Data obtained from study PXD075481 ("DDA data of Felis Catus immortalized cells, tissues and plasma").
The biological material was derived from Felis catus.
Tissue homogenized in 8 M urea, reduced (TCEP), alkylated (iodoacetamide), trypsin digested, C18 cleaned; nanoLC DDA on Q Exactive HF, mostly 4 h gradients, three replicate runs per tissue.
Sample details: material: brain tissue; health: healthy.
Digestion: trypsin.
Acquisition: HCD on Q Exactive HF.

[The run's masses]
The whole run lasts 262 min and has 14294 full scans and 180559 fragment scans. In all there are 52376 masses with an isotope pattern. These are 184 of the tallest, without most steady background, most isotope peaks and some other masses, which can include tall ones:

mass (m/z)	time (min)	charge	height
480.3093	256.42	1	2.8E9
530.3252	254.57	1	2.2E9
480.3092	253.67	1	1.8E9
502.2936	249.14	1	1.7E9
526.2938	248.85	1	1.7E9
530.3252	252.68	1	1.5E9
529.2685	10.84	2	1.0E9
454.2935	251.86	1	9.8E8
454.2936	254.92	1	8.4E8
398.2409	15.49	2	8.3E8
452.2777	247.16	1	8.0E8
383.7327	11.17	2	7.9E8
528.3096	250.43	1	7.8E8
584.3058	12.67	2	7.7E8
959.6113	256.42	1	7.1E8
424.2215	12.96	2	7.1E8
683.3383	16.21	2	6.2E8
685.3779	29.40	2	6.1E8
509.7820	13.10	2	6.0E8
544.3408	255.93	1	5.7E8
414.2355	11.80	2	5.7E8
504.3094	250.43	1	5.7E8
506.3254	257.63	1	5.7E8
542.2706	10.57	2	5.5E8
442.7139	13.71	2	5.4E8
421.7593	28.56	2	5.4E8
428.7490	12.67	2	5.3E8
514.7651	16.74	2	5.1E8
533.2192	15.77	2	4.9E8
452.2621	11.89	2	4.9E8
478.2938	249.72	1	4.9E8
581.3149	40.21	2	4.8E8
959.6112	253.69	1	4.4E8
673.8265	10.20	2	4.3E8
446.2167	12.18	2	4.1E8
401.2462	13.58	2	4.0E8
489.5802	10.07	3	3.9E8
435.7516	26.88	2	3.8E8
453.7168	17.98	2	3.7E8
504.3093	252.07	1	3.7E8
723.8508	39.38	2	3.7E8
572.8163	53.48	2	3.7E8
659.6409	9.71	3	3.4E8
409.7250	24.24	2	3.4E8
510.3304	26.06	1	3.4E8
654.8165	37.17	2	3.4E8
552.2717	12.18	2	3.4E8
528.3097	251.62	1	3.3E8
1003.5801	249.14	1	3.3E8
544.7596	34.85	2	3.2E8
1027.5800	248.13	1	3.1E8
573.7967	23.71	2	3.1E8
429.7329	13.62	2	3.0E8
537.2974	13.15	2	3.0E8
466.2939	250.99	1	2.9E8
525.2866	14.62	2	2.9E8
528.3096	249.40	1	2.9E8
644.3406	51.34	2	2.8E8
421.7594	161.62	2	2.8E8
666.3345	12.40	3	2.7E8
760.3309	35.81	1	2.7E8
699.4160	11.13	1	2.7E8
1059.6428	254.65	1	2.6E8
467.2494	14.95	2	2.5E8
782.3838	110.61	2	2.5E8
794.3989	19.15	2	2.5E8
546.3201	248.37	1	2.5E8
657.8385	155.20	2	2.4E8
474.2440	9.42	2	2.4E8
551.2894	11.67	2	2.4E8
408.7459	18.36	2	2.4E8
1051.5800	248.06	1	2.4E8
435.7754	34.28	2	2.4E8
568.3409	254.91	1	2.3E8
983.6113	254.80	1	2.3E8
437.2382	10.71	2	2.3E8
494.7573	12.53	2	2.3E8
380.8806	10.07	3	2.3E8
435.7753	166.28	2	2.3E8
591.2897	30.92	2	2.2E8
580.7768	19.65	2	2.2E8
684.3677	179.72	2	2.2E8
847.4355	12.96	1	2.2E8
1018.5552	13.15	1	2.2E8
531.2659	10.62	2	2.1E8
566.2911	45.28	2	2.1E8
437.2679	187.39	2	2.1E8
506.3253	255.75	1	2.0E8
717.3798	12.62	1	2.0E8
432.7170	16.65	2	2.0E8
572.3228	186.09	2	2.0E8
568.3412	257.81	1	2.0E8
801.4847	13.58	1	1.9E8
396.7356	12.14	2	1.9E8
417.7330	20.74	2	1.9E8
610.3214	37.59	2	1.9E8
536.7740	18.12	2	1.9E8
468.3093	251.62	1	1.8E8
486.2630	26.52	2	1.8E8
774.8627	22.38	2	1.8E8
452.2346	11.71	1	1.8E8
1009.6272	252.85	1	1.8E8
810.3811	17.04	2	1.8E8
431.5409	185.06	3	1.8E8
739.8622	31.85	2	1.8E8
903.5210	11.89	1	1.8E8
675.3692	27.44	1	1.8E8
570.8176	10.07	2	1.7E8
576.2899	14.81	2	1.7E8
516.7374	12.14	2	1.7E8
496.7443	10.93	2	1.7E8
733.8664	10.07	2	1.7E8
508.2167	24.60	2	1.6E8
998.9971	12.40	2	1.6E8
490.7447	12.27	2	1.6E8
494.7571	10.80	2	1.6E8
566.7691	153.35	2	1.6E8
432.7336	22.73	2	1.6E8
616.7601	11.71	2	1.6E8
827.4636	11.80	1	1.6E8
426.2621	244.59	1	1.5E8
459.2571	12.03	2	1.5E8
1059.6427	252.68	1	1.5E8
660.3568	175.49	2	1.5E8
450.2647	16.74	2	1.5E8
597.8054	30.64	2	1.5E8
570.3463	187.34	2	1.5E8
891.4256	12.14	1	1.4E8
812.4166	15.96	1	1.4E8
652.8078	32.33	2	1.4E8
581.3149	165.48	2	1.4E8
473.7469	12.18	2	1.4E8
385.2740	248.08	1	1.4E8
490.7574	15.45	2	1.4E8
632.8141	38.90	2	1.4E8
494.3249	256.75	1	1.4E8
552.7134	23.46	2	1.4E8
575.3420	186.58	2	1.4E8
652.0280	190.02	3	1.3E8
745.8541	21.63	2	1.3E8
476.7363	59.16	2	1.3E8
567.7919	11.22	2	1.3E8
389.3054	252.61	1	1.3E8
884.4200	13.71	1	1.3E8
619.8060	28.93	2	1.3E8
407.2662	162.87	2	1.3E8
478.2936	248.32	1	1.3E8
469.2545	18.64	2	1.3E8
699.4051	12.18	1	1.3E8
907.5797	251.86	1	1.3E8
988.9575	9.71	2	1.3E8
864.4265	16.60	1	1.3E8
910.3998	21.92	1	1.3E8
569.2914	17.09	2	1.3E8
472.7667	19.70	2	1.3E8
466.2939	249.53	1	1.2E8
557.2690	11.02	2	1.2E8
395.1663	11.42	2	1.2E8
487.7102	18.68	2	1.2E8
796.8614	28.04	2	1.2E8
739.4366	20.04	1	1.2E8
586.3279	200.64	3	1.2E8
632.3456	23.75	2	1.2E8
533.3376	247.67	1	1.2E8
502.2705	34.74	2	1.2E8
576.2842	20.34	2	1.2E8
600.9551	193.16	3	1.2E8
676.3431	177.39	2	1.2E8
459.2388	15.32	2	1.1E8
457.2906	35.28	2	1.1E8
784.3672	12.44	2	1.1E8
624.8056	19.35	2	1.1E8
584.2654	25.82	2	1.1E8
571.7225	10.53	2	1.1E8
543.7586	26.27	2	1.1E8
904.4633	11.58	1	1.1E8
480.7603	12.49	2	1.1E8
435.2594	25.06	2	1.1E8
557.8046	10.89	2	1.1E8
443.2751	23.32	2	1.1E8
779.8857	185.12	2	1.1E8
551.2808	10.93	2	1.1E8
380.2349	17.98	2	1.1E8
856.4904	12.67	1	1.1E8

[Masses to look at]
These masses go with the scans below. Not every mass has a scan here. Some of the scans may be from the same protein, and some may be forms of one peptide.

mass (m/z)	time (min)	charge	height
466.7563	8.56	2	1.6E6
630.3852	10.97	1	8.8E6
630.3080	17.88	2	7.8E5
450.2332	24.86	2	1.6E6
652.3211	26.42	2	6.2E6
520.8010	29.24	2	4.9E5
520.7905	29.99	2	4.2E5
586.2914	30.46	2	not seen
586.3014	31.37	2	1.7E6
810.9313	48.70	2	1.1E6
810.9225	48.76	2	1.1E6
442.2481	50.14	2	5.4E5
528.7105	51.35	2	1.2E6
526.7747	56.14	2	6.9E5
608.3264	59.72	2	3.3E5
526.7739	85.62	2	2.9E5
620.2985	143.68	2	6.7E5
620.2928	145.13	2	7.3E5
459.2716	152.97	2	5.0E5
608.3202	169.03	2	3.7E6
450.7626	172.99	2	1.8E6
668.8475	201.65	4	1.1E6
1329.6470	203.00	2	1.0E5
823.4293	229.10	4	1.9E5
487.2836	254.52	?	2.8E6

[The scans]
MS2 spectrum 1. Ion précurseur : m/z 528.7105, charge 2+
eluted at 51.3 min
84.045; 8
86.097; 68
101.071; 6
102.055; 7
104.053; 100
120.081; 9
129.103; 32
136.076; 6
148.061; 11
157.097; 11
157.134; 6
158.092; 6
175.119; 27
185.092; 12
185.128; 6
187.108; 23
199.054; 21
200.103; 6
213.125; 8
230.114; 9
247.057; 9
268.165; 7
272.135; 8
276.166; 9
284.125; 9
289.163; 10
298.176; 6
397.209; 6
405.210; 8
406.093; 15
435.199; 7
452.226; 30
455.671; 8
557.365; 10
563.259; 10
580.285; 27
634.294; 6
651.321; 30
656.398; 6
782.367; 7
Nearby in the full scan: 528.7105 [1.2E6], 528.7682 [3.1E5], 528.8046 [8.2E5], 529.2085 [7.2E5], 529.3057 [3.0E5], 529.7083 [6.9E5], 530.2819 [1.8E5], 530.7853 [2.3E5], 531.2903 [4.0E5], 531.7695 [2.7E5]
Ions assigned: 175.119 [y1 +R], 289.163 [y2 +N], 452.226 [y3 +Y], 580.285 [y4 +Q], 651.321 [y5 +A], 782.367 [y6 +M], 406.093 [b3 +C(pyrocam)MM], 158.092 [y1-NH3], 272.135 [y2-NH3], 435.199 [y3-NH3], 563.259 [y4-NH3], 634.294 [y5-NH3], 247.057 [a2], 200.103 [int AQ], 84.045 [Imm-Q-NH3], 101.071 [Imm-Q], 104.053 [Imm-M], 136.076 [Imm-Y]
Assignment: C(pyrocam)MMAQYNR, 0.75; or none of these, 0.25

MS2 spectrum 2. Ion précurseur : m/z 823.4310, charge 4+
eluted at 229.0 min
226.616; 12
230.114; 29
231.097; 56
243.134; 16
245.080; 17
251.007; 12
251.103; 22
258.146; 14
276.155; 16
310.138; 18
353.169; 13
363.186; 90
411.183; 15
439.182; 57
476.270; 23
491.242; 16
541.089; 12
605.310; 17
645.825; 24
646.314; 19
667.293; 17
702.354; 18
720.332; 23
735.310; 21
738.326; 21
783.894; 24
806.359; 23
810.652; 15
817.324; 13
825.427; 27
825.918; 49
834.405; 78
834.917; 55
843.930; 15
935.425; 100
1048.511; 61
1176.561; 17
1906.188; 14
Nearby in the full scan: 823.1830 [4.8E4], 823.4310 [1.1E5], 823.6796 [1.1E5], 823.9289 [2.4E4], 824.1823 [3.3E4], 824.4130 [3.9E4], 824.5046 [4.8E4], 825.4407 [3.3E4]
Ions assigned: none made
Assignment: unidentified

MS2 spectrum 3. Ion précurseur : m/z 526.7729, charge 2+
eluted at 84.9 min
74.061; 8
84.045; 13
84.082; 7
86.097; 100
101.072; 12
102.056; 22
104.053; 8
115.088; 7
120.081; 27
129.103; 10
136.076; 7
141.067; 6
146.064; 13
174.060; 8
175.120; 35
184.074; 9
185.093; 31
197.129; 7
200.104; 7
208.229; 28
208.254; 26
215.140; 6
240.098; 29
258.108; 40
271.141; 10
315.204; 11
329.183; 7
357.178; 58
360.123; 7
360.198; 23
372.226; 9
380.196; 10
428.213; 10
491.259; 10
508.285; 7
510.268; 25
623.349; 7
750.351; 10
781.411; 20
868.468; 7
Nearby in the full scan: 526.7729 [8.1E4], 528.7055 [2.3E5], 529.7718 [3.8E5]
Ions assigned: 175.120 [y1 +R], 510.268 [y4 +STF], 623.349 [y5 +L], 781.411 [y7 +GT], 868.468 [y8 +S], 185.093 [b2 +(ac)-AA], 74.061 [Imm-T], 86.097 [Imm-L/I], 120.081 [Imm-F]
Assignment: (ac)-AASGTLSTFR, 0.98

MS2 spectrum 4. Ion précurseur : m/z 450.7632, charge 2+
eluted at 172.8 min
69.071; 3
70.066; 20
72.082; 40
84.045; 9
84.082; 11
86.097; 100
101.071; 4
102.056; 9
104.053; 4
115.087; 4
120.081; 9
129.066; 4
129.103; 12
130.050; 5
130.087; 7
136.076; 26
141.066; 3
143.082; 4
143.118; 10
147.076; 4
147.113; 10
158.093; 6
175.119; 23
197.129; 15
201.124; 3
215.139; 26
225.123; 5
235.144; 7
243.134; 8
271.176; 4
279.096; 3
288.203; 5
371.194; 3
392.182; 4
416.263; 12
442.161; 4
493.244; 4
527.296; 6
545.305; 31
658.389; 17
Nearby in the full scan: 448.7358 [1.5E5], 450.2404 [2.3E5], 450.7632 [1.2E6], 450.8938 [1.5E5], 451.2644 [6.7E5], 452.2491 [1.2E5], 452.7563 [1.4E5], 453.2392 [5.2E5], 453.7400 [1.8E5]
Ions assigned: 175.119 [y1 +R], 288.203 [y2 +L], 416.263 [y3 +Q], 545.305 [y4 +E], 658.389 [y5 +I], 243.134 [b2 +EL], 158.093 [y1-NH3], 271.176 [y2-NH3], 527.296 [y4-H2O], 225.123 [b2-H2O], 102.056 [a1], 215.139 [a2], 371.194 [int IEQ], 84.045 [Imm-E-H2O], 86.097 [Imm-L/I], 101.071 [Imm-Q]
Assignment: ELIEQLR, 0.90

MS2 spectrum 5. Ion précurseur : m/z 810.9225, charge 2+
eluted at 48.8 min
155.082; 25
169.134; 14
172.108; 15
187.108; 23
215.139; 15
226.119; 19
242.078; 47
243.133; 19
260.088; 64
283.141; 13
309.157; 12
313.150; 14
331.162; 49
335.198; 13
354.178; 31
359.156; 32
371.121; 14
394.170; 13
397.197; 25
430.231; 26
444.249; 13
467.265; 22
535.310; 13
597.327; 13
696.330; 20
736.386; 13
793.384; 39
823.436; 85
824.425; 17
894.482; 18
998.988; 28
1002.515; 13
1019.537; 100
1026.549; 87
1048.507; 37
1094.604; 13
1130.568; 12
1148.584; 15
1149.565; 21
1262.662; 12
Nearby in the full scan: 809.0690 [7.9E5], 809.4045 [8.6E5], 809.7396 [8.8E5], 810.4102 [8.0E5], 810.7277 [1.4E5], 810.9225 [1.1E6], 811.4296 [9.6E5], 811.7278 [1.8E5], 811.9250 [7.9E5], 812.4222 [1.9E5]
Ions assigned: 430.231 [y4], 1026.549 [y10], 226.119 [b3 +AGP], 283.141 [b4 +G], 354.178 [b5 +A], 467.265 [b6 +L], 187.108 [y2-NH3], 597.327 [int PPLTST]
Assignment: AGPGALQPPLTSTPEGK, 0.90
Looks chimeric with: GSDVLEPVSSNSLSTK (2+), giving 260.088 [b3], 359.156 [b4], 535.310 [y5], 736.386 [y7], 1019.537 [y10], 1148.584 [y11]

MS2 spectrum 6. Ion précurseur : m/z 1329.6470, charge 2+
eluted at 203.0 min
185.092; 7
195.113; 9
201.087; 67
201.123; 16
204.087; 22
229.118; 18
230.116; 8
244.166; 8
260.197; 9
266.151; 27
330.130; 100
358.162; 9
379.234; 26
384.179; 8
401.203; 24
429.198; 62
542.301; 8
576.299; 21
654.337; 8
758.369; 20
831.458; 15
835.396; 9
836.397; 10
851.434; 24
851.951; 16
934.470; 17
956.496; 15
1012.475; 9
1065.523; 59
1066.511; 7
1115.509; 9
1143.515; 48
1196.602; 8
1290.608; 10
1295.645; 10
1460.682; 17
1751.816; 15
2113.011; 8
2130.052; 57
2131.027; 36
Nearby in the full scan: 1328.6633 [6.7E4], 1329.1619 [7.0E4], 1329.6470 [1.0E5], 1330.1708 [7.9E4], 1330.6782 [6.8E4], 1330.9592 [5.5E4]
Ions assigned: none made
Assignment: none found

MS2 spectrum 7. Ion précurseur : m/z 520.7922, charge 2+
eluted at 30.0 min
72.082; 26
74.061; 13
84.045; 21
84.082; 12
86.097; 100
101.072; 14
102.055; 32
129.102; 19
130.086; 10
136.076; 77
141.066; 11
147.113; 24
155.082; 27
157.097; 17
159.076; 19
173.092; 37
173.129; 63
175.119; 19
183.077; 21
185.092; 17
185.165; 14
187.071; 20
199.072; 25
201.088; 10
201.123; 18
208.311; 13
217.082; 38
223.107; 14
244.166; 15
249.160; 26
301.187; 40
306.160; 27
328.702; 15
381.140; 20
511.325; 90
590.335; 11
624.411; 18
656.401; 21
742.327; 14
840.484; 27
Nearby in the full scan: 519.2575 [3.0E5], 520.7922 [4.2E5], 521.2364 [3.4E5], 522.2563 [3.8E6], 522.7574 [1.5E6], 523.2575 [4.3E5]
Ions assigned: 147.113 [y1 +K], 656.401 [y6], 328.702 [y6 2+], 840.484 [y8 +PS], 201.123 [b2 +TV], 129.102 [y1-H2O], 130.086 [y1-NH3], 74.061 [a1], 173.129 [a2], 72.082 [Imm-V], 84.045 [Imm-E-H2O], 84.082 [Imm-K-NH3], 86.097 [Imm-L/I], 102.055 [Imm-E]
Assignment: TVPSPLVEAK, 0.90

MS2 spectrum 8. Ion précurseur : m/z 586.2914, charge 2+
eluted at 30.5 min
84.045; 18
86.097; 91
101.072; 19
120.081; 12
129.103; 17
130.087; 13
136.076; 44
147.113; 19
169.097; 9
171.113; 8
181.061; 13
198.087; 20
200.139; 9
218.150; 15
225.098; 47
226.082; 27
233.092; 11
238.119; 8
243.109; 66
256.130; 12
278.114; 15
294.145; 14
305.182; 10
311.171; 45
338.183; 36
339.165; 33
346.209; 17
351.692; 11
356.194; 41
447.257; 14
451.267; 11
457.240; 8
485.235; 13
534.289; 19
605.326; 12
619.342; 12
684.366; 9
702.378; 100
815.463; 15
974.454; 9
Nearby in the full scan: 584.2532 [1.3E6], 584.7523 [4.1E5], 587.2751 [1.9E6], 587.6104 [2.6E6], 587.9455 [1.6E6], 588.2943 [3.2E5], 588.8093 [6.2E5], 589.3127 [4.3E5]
Ions assigned: 147.113 [y1 +K], 218.150 [y2 +A], 305.182 [y3 +S], 619.342 [y7], 278.114 [b2 +YN], 129.103 [y1-H2O], 130.087 [y1-NH3], 200.139 [y2-H2O], 84.045 [Imm-Q-NH3], 101.072 [Imm-Q], 120.081 [Imm-F], 136.076 [Imm-Y]
Assignment: YNFQASGVSAK, 0.99

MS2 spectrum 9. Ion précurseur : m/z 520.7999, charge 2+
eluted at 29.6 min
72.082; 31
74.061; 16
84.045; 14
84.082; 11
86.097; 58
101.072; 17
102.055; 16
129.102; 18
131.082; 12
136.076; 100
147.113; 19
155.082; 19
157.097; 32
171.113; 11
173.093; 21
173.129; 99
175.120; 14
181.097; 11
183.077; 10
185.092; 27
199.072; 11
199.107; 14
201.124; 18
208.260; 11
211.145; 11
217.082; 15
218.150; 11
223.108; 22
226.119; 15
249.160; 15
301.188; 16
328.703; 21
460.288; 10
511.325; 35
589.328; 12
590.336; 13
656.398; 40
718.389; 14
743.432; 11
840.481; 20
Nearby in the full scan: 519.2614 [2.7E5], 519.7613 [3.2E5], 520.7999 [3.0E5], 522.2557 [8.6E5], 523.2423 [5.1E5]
Same precursor as scan 7 and at about the same time. Shared peaks include scan 7's b2, y1, y6, y6 2+ and y8.
Ions assigned: 147.113 [y1 +K], 218.150 [y2 +A], 656.398 [y6], 328.703 [y6 2+], 743.432 [y7 +S], 840.481 [y8 +P], 201.124 [b2 +TV], 129.102 [y1-H2O], 74.061 [a1], 173.129 [a2], 72.082 [Imm-V], 84.045 [Imm-E-H2O], 84.082 [Imm-K-NH3], 86.097 [Imm-L/I], 102.055 [Imm-E]
Assignment: TVPSPLVEAK, 0.99

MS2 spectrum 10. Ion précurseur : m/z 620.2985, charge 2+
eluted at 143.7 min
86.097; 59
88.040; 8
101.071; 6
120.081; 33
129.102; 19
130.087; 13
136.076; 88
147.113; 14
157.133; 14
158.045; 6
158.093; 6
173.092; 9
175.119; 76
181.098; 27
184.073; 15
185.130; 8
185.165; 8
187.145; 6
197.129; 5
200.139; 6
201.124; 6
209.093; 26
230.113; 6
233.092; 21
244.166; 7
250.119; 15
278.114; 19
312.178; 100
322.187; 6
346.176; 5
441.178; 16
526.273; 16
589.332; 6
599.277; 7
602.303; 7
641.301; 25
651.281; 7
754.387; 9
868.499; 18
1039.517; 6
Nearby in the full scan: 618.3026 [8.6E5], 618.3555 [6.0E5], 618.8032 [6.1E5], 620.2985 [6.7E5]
Ions assigned: 175.119 [y1 +R], 312.178 [y2 +H], 526.273 [y4 +VD], 641.301 [y5 +D], 754.387 [y6 +I], 209.093 [b2 +(pyro)-QP], 599.277 [b5 +YNI], 158.093 [y1-NH3], 181.098 [a2], 250.119 [int YN-CO], 278.114 [int YN], 86.097 [Imm-L/I], 88.040 [Imm-D], 101.071 [Imm-Q], 136.076 [Imm-Y]
Assignment: (pyro)-QPYNIDVDHR, 0.99

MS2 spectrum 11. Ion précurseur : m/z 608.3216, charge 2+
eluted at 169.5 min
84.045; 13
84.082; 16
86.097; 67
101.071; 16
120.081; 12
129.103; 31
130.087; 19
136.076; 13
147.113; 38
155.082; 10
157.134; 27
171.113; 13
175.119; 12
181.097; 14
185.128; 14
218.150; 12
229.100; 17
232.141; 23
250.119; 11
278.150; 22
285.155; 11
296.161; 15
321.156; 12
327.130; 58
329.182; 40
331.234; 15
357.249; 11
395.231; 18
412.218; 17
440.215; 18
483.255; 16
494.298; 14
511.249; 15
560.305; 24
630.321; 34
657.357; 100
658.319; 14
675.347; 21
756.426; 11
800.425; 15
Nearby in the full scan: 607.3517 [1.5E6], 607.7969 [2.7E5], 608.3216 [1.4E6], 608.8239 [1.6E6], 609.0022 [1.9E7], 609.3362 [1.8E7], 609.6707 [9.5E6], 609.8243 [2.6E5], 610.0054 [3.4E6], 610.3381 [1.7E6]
Ions assigned: 175.119 [y1 +R], 185.128 [b2 +AL], 157.134 [a2], 86.097 [Imm-L/I]
Assignment: ALSAGNIDDALR, 0.50; or none of these, 0.50

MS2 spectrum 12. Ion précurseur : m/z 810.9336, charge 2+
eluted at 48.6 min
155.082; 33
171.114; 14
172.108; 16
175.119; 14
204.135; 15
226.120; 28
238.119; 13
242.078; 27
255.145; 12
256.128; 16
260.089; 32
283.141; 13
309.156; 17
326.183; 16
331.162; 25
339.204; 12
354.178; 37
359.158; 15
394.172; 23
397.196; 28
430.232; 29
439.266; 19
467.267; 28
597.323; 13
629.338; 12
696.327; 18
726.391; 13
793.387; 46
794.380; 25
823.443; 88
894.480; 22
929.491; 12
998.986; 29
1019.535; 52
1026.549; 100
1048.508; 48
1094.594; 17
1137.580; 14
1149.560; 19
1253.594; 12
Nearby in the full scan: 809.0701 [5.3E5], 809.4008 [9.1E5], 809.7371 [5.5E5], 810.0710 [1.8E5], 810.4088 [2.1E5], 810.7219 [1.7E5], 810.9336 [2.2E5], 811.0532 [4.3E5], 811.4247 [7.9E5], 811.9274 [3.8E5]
The same precursor as scan 5 and at about the same time. Shared peaks include scan 5's b3, b4, b5, b6, y4 and y10.
Ions assigned: 204.135 [y2 +GK], 430.232 [y4 +PE], 929.491 [y9], 1026.549 [y10 +P], 226.120 [b3 +AGP], 283.141 [b4 +G], 354.178 [b5 +A], 467.267 [b6 +L], 1137.580 [y11-NH3], 255.145 [a4], 326.183 [a5], 439.266 [a6], 339.204 [int LQP], 597.323 [int PPLTST]
Assignment: AGPGALQPPLTSTPEGK, 0.99
Looks chimeric with: TGPSGQSLAPPPPPYR (2+), giving 175.119 [y1], 256.128 [b3], 629.338 [y5], 726.391 [y6], 823.443 [y7], 894.480 [y8], 1094.594 [y10]

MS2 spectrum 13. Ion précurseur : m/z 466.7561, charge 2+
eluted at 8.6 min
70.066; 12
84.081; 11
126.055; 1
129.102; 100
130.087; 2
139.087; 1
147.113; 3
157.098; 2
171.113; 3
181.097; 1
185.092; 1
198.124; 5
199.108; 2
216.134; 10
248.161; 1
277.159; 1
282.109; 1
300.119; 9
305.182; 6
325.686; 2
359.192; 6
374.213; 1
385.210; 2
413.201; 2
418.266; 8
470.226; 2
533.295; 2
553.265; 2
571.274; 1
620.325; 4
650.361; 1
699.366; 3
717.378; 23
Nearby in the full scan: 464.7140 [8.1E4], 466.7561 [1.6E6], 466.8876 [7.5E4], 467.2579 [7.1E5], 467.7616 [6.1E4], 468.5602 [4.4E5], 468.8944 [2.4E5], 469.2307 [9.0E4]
Ions assigned: 147.113 [y1 +K], 248.161 [y2 +T], 305.182 [y3 +G], 418.266 [y4 +L], 533.295 [y5 +D], 620.325 [y6 +S], 717.378 [y7 +P], 359.192 [y7 2+], 216.134 [b2 +SK], 129.102 [y1-H2O], 130.087 [y1-NH3], 699.366 [y7-H2O], 198.124 [b2-H2O], 199.108 [b2-NH3], 282.109 [int PSD-H2O], 300.119 [int PSD], 413.201 [int PSDL], 470.226 [int PSDLG], 571.274 [int PSDLGT], 70.066 [Imm-P], 84.081 [Imm-K-NH3]
Assignment: SKPSDLGTK, 0.99

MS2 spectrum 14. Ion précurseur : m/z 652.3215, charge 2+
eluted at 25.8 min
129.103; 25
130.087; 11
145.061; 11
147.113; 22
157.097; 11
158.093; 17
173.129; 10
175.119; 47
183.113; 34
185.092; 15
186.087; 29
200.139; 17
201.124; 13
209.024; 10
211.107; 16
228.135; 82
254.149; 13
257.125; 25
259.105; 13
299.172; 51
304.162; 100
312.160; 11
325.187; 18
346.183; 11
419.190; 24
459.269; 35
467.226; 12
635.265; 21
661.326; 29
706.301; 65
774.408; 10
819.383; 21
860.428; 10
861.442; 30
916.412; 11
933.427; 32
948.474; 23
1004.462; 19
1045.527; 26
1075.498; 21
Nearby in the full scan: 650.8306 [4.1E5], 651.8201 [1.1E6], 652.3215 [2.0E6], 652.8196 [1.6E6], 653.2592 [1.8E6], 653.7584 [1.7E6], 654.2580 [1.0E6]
Ions assigned: 175.119 [y1 +R], 346.183 [y3 +GN], 459.269 [y4 +I], 661.326 [y6 +SD], 774.408 [y7 +L], 861.442 [y8 +S], 948.474 [y9 +S], 1045.527 [y10 +P], 145.061 [b2 +SG], 259.105 [b3 +N], 158.093 [y1-NH3]
Assignment: SGNPSSLSDIGNR, 0.99
Looks chimeric with: INAANIATDDER (2+), giving 228.135 [b2], 299.172 [b3], 304.162 [y2], 419.190 [y3], 635.265 [y5], 706.301 [y6], 819.383 [y7], 933.427 [y8], 1004.462 [y9], 1075.498 [y10]

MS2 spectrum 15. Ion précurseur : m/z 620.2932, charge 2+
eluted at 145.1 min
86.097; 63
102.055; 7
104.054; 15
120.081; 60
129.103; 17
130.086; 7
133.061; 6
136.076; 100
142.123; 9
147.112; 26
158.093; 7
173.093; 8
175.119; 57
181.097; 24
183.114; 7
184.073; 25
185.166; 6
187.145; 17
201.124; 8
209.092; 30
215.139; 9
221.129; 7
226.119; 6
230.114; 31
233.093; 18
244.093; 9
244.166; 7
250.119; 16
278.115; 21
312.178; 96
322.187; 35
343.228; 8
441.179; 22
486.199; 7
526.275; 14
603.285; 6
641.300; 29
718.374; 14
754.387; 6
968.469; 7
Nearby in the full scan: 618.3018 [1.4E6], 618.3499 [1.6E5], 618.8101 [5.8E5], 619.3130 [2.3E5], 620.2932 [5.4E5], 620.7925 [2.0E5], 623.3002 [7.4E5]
The same precursor as scan 10. The peaks in common include scan 10's b2, y1, y2, y4, y5 and y6.
Ions assigned: 175.119 [y1 +R], 312.178 [y2 +H], 526.275 [y4 +VD], 641.300 [y5 +D], 754.387 [y6 +I], 209.092 [b2 +(pyro)-QP], 486.199 [b4 +YN], 158.093 [y1-NH3], 181.097 [a2], 250.119 [int YN-CO], 278.115 [int YN], 86.097 [Imm-L/I], 136.076 [Imm-Y]
Assignment: (pyro)-QPYNIDVDHR, 0.99

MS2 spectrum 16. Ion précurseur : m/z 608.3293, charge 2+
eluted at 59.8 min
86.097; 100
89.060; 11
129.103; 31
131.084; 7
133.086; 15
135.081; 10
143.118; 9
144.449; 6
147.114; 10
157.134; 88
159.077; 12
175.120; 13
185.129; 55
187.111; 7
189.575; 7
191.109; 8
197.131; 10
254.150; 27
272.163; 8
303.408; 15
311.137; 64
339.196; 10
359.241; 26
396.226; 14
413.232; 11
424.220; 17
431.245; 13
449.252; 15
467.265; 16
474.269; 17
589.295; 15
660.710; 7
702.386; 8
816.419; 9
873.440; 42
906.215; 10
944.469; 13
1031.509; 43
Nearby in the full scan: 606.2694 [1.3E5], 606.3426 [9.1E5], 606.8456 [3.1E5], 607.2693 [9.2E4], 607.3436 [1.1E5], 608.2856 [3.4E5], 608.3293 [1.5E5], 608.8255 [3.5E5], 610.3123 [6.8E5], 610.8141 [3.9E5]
Ions assigned: 175.120 [y1 +R], 359.241 [y3 +AL], 474.269 [y4 +D], 589.295 [y5 +D], 702.386 [y6 +I], 816.419 [y7 +N], 873.440 [y8 +G], 944.469 [y9 +A], 1031.509 [y10 +S], 185.129 [b2 +AL], 272.163 [b3 +S], 254.150 [b3-H2O], 157.134 [a2], 159.077 [int SA], 86.097 [Imm-L/I]
Assignment: ALSAGNIDDALR, 0.99

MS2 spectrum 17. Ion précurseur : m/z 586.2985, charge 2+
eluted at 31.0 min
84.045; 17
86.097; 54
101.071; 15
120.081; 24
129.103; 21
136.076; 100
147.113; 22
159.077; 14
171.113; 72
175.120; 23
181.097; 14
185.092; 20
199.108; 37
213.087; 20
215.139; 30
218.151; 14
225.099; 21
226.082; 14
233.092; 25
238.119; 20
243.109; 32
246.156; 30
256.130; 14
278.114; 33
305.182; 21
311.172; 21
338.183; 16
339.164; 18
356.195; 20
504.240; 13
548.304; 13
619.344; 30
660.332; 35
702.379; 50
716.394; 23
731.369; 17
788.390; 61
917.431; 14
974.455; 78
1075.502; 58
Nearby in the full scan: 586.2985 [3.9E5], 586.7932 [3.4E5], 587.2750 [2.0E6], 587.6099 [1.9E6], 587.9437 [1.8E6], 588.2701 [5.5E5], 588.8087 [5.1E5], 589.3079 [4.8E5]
The same precursor as scan 8. The peaks in common include scan 8's b2, y1, y2, y3 and y7.
Ions assigned: 147.113 [y1 +K], 218.151 [y2 +A], 305.182 [y3 +S], 548.304 [y6 +SGV], 619.344 [y7 +A], 278.114 [b2 +YN], 129.103 [y1-H2O], 84.045 [Imm-Q-NH3], 101.071 [Imm-Q], 120.081 [Imm-F], 136.076 [Imm-Y]
Assignment: YNFQASGVSAK, 0.99

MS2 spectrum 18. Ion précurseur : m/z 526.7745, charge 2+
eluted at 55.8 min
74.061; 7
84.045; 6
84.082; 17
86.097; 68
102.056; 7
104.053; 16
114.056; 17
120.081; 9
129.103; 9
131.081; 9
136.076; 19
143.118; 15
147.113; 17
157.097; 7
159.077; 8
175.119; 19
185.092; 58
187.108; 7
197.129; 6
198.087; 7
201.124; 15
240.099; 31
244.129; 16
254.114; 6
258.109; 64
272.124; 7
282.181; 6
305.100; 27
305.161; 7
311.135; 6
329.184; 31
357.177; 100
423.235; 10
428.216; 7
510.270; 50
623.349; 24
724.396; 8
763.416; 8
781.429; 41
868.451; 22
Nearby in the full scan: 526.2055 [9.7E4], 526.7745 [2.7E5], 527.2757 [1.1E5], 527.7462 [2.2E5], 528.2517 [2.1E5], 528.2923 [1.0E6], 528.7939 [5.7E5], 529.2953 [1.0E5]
Same precursor as scan 3, but 29 min earlier. Shared peaks include that scan's b2, y1, y4, y5, y7 and y8.
Ions assigned: 175.119 [y1 +R], 423.235 [y3 +TF], 510.270 [y4 +S], 623.349 [y5 +L], 724.396 [y6 +T], 781.429 [y7 +G], 868.451 [y8 +S], 114.056 [b1 +(ac)-A], 185.092 [b2 +A], 272.124 [b3 +S], 305.161 [y2-NH3], 763.416 [y7-H2O], 254.114 [b3-H2O], 311.135 [b4-H2O], 157.097 [a2], 244.129 [a3], 131.081 [int AS-CO], 159.077 [int AS], 201.124 [int LS], 74.061 [Imm-T], 86.097 [Imm-L/I], 120.081 [Imm-F]
Assignment: (ac)-AASGTLSTFR, 0.99

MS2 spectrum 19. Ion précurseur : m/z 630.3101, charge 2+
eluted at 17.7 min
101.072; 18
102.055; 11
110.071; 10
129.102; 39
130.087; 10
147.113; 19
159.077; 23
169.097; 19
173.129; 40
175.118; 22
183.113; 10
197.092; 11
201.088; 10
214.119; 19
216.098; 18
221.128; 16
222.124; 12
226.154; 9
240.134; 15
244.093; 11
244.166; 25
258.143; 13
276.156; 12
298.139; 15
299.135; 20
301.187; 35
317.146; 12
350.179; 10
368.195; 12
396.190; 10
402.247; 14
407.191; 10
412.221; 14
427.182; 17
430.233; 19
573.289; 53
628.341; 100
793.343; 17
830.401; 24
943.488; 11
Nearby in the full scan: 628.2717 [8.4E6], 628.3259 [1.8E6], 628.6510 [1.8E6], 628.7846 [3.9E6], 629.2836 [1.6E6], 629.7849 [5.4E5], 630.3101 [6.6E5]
Ions assigned: 175.118 [y1 +R], 402.247 [y3 +VQ], 628.341 [y5 +PE], 830.401 [y7 +SD], 943.488 [y8 +L], 159.077 [b2 +TG], 216.098 [b3 +G], 317.146 [b4 +T], 430.233 [b5 +L], 407.191 [y7-NH3 2+], 299.135 [b4-H2O], 412.221 [b5-H2O], 101.072 [Imm-Q], 102.055 [Imm-E]
Assignment: TGGTLSDPEVQR, 0.90

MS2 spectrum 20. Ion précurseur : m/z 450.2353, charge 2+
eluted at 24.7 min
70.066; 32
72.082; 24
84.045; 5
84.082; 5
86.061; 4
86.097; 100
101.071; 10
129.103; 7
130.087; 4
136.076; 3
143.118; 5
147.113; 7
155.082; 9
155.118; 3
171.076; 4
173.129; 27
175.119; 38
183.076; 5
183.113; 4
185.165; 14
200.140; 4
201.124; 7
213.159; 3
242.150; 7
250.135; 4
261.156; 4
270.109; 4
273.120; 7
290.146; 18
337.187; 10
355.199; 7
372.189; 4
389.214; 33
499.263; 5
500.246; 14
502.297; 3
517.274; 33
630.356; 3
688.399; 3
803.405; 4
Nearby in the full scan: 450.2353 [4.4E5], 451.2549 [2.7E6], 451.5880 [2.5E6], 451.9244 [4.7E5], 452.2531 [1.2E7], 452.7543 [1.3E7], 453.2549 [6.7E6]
Ions assigned: 175.119 [y1 +R], 290.146 [y2 +D], 389.214 [y3 +V], 517.274 [y4 +Q], 630.356 [y5 +L], 183.076 [b2 +(pyro)-QA], 270.109 [b3 +S], 273.120 [y2-NH3], 372.189 [y3-NH3], 499.263 [y4-H2O], 500.246 [y4-NH3], 250.135 [y4-H2O 2+], 84.045 [a1], 155.082 [a2], 173.129 [int SL-CO], 183.113 [int SL-H2O], 201.124 [int SL], 242.150 [int LQ], 72.082 [Imm-V], 86.097 [Imm-L/I], 101.071 [Imm-Q]
Assignment: (pyro)-QASLQVDR, 0.99

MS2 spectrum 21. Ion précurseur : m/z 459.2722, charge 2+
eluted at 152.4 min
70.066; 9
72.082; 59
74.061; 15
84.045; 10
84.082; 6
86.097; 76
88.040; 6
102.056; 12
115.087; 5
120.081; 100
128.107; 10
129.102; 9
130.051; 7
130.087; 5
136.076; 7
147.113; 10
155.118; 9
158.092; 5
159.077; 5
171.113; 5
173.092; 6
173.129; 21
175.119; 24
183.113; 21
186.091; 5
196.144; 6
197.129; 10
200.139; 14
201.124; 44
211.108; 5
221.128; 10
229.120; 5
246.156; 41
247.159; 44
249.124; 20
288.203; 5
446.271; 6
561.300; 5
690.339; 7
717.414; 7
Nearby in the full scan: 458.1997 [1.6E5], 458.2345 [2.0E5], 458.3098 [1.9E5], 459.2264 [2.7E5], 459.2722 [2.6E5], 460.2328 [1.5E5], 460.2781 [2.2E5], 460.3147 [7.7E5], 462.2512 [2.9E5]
Ions assigned: 147.113 [y1 +K], 717.414 [y7], 201.124 [b2 +VT], 129.102 [y1-H2O], 130.087 [y1-NH3], 200.139 [y2-H2O], 183.113 [b2-H2O], 173.129 [a2], 72.082 [Imm-V], 74.061 [Imm-T], 84.082 [Imm-K-NH3], 86.097 [Imm-L/I], 88.040 [Imm-D]
Assignment: VTADLSLAK, 0.55; or VTADISLAK, 0.35
Leucine and isoleucine cannot be told apart here.

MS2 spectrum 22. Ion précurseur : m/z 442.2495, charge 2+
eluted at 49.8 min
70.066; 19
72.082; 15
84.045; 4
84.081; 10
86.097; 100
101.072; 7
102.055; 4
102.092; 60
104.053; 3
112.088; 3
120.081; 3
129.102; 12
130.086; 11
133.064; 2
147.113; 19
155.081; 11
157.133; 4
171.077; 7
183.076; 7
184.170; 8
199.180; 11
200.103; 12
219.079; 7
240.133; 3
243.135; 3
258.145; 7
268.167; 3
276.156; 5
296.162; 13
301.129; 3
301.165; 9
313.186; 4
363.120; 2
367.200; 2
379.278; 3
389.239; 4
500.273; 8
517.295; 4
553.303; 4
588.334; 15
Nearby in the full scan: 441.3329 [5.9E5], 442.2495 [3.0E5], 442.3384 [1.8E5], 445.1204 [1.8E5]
Ions assigned: 147.113 [y1 +K], 276.156 [y2 +E], 389.239 [y3 +L], 517.295 [y4 +Q], 588.334 [y5 +A], 183.076 [b2 +(pyro)-QA], 296.162 [b3 +L], 367.200 [b4 +A], 129.102 [y1-H2O], 130.086 [y1-NH3], 258.145 [y2-H2O], 500.273 [y4-NH3], 84.045 [a1], 155.081 [a2], 268.167 [a3], 200.103 [int AQ], 243.135 [int LE], 313.186 [int LAQ], 84.081 [Imm-K-NH3], 86.097 [Imm-L/I], 101.072 [Imm-Q], 102.055 [Imm-E]
Assignment: (pyro)-QALAQLEK, 0.99

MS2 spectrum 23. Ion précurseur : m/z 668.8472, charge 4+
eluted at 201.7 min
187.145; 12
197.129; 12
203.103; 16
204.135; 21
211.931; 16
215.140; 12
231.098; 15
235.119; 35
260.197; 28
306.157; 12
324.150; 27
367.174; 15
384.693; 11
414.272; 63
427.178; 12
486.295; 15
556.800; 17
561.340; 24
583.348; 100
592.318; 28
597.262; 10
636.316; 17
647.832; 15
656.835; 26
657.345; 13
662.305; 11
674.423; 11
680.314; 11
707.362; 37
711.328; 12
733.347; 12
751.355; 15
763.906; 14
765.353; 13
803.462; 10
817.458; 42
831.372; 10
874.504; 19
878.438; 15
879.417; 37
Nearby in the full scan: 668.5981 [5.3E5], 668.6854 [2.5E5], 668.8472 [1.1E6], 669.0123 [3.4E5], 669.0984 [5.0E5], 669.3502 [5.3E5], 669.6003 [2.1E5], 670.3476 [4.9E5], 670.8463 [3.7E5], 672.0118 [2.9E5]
Ions assigned: none made
Assignment: unassigned

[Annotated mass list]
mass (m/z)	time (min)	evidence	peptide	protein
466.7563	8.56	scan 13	SKPSDLGTK	STIP1
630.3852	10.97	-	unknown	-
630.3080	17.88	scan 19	TGGTLSDPEVQR	DENND1A
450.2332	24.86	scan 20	(pyro)-QASLQVDR	CNTNAP2
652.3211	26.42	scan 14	SGNPSSLSDIGNR	CACNB3
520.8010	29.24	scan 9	TVPSPLVEAK	DENND1A
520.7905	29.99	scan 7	TVPSPLVEAK	DENND1A
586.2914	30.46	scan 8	YNFQASGVSAK	CNTNAP2
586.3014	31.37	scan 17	YNFQASGVSAK	CNTNAP2
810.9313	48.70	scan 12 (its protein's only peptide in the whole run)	AGPGALQPPLTSTPEGK	SEC16A (rests on one peptide)
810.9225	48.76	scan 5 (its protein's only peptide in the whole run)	AGPGALQPPLTSTPEGK	SEC16A (rests on one peptide)
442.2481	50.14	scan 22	(pyro)-QALAQLEK	a variant or close relative of CACNB3
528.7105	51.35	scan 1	C(pyrocam)MMAQYNR (uncertain)	STIP1, if the peptide is right
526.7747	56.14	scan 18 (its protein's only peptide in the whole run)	(ac)-AASGTLSTFR	TFB1M (rests on one peptide)
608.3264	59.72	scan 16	ALSAGNIDDALR	STIP1
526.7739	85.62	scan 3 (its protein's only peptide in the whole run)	(ac)-AASGTLSTFR	TFB1M (rests on one peptide)
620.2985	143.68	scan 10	(pyro)-QPYNIDVDHR	CNTNAP2
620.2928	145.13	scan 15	(pyro)-QPYNIDVDHR	CNTNAP2
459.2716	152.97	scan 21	VTADLSLAK (I or L uncertain)	CACNB3
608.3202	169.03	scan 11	ALSAGNIDDALR (uncertain)	STIP1, if the peptide is right
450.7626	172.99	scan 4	ELIEQLR	STIP1
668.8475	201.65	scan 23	unknown	-
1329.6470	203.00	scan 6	unknown	-
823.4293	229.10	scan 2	unknown	-
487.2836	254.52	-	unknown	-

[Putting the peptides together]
- Scans 4, 13 and 16: 3 peptides of Stress-induced-phosphoprotein 1 (STIP1, A0ABI8AM07). These scans cover residues 14-25 and 154-169 of its 630 residues. Scans 1 and 11 may belong here too.
- Scans 7, 9 and 19: 2 peptides of UDENN domain-containing protein (DENND1A, A0A5F5XIK8). These scans cover residues 24-35 and 470-479 of its 1052 residues.
- Scans 8, 10, 15, 17 and 20: 3 peptides of Contactin-associated protein-like 2 (CNTNAP2, A0ABI7ZAA2). These scans cover residues 893-900, 1017-1027 and 1096-1105 of its 1331 residues.
- Scans 14, 21 and 22: 3 peptides of Voltage-dependent L-type calcium channel subunit beta-3 (CACNB3, A0ABI8AJR0) or of its close relatives.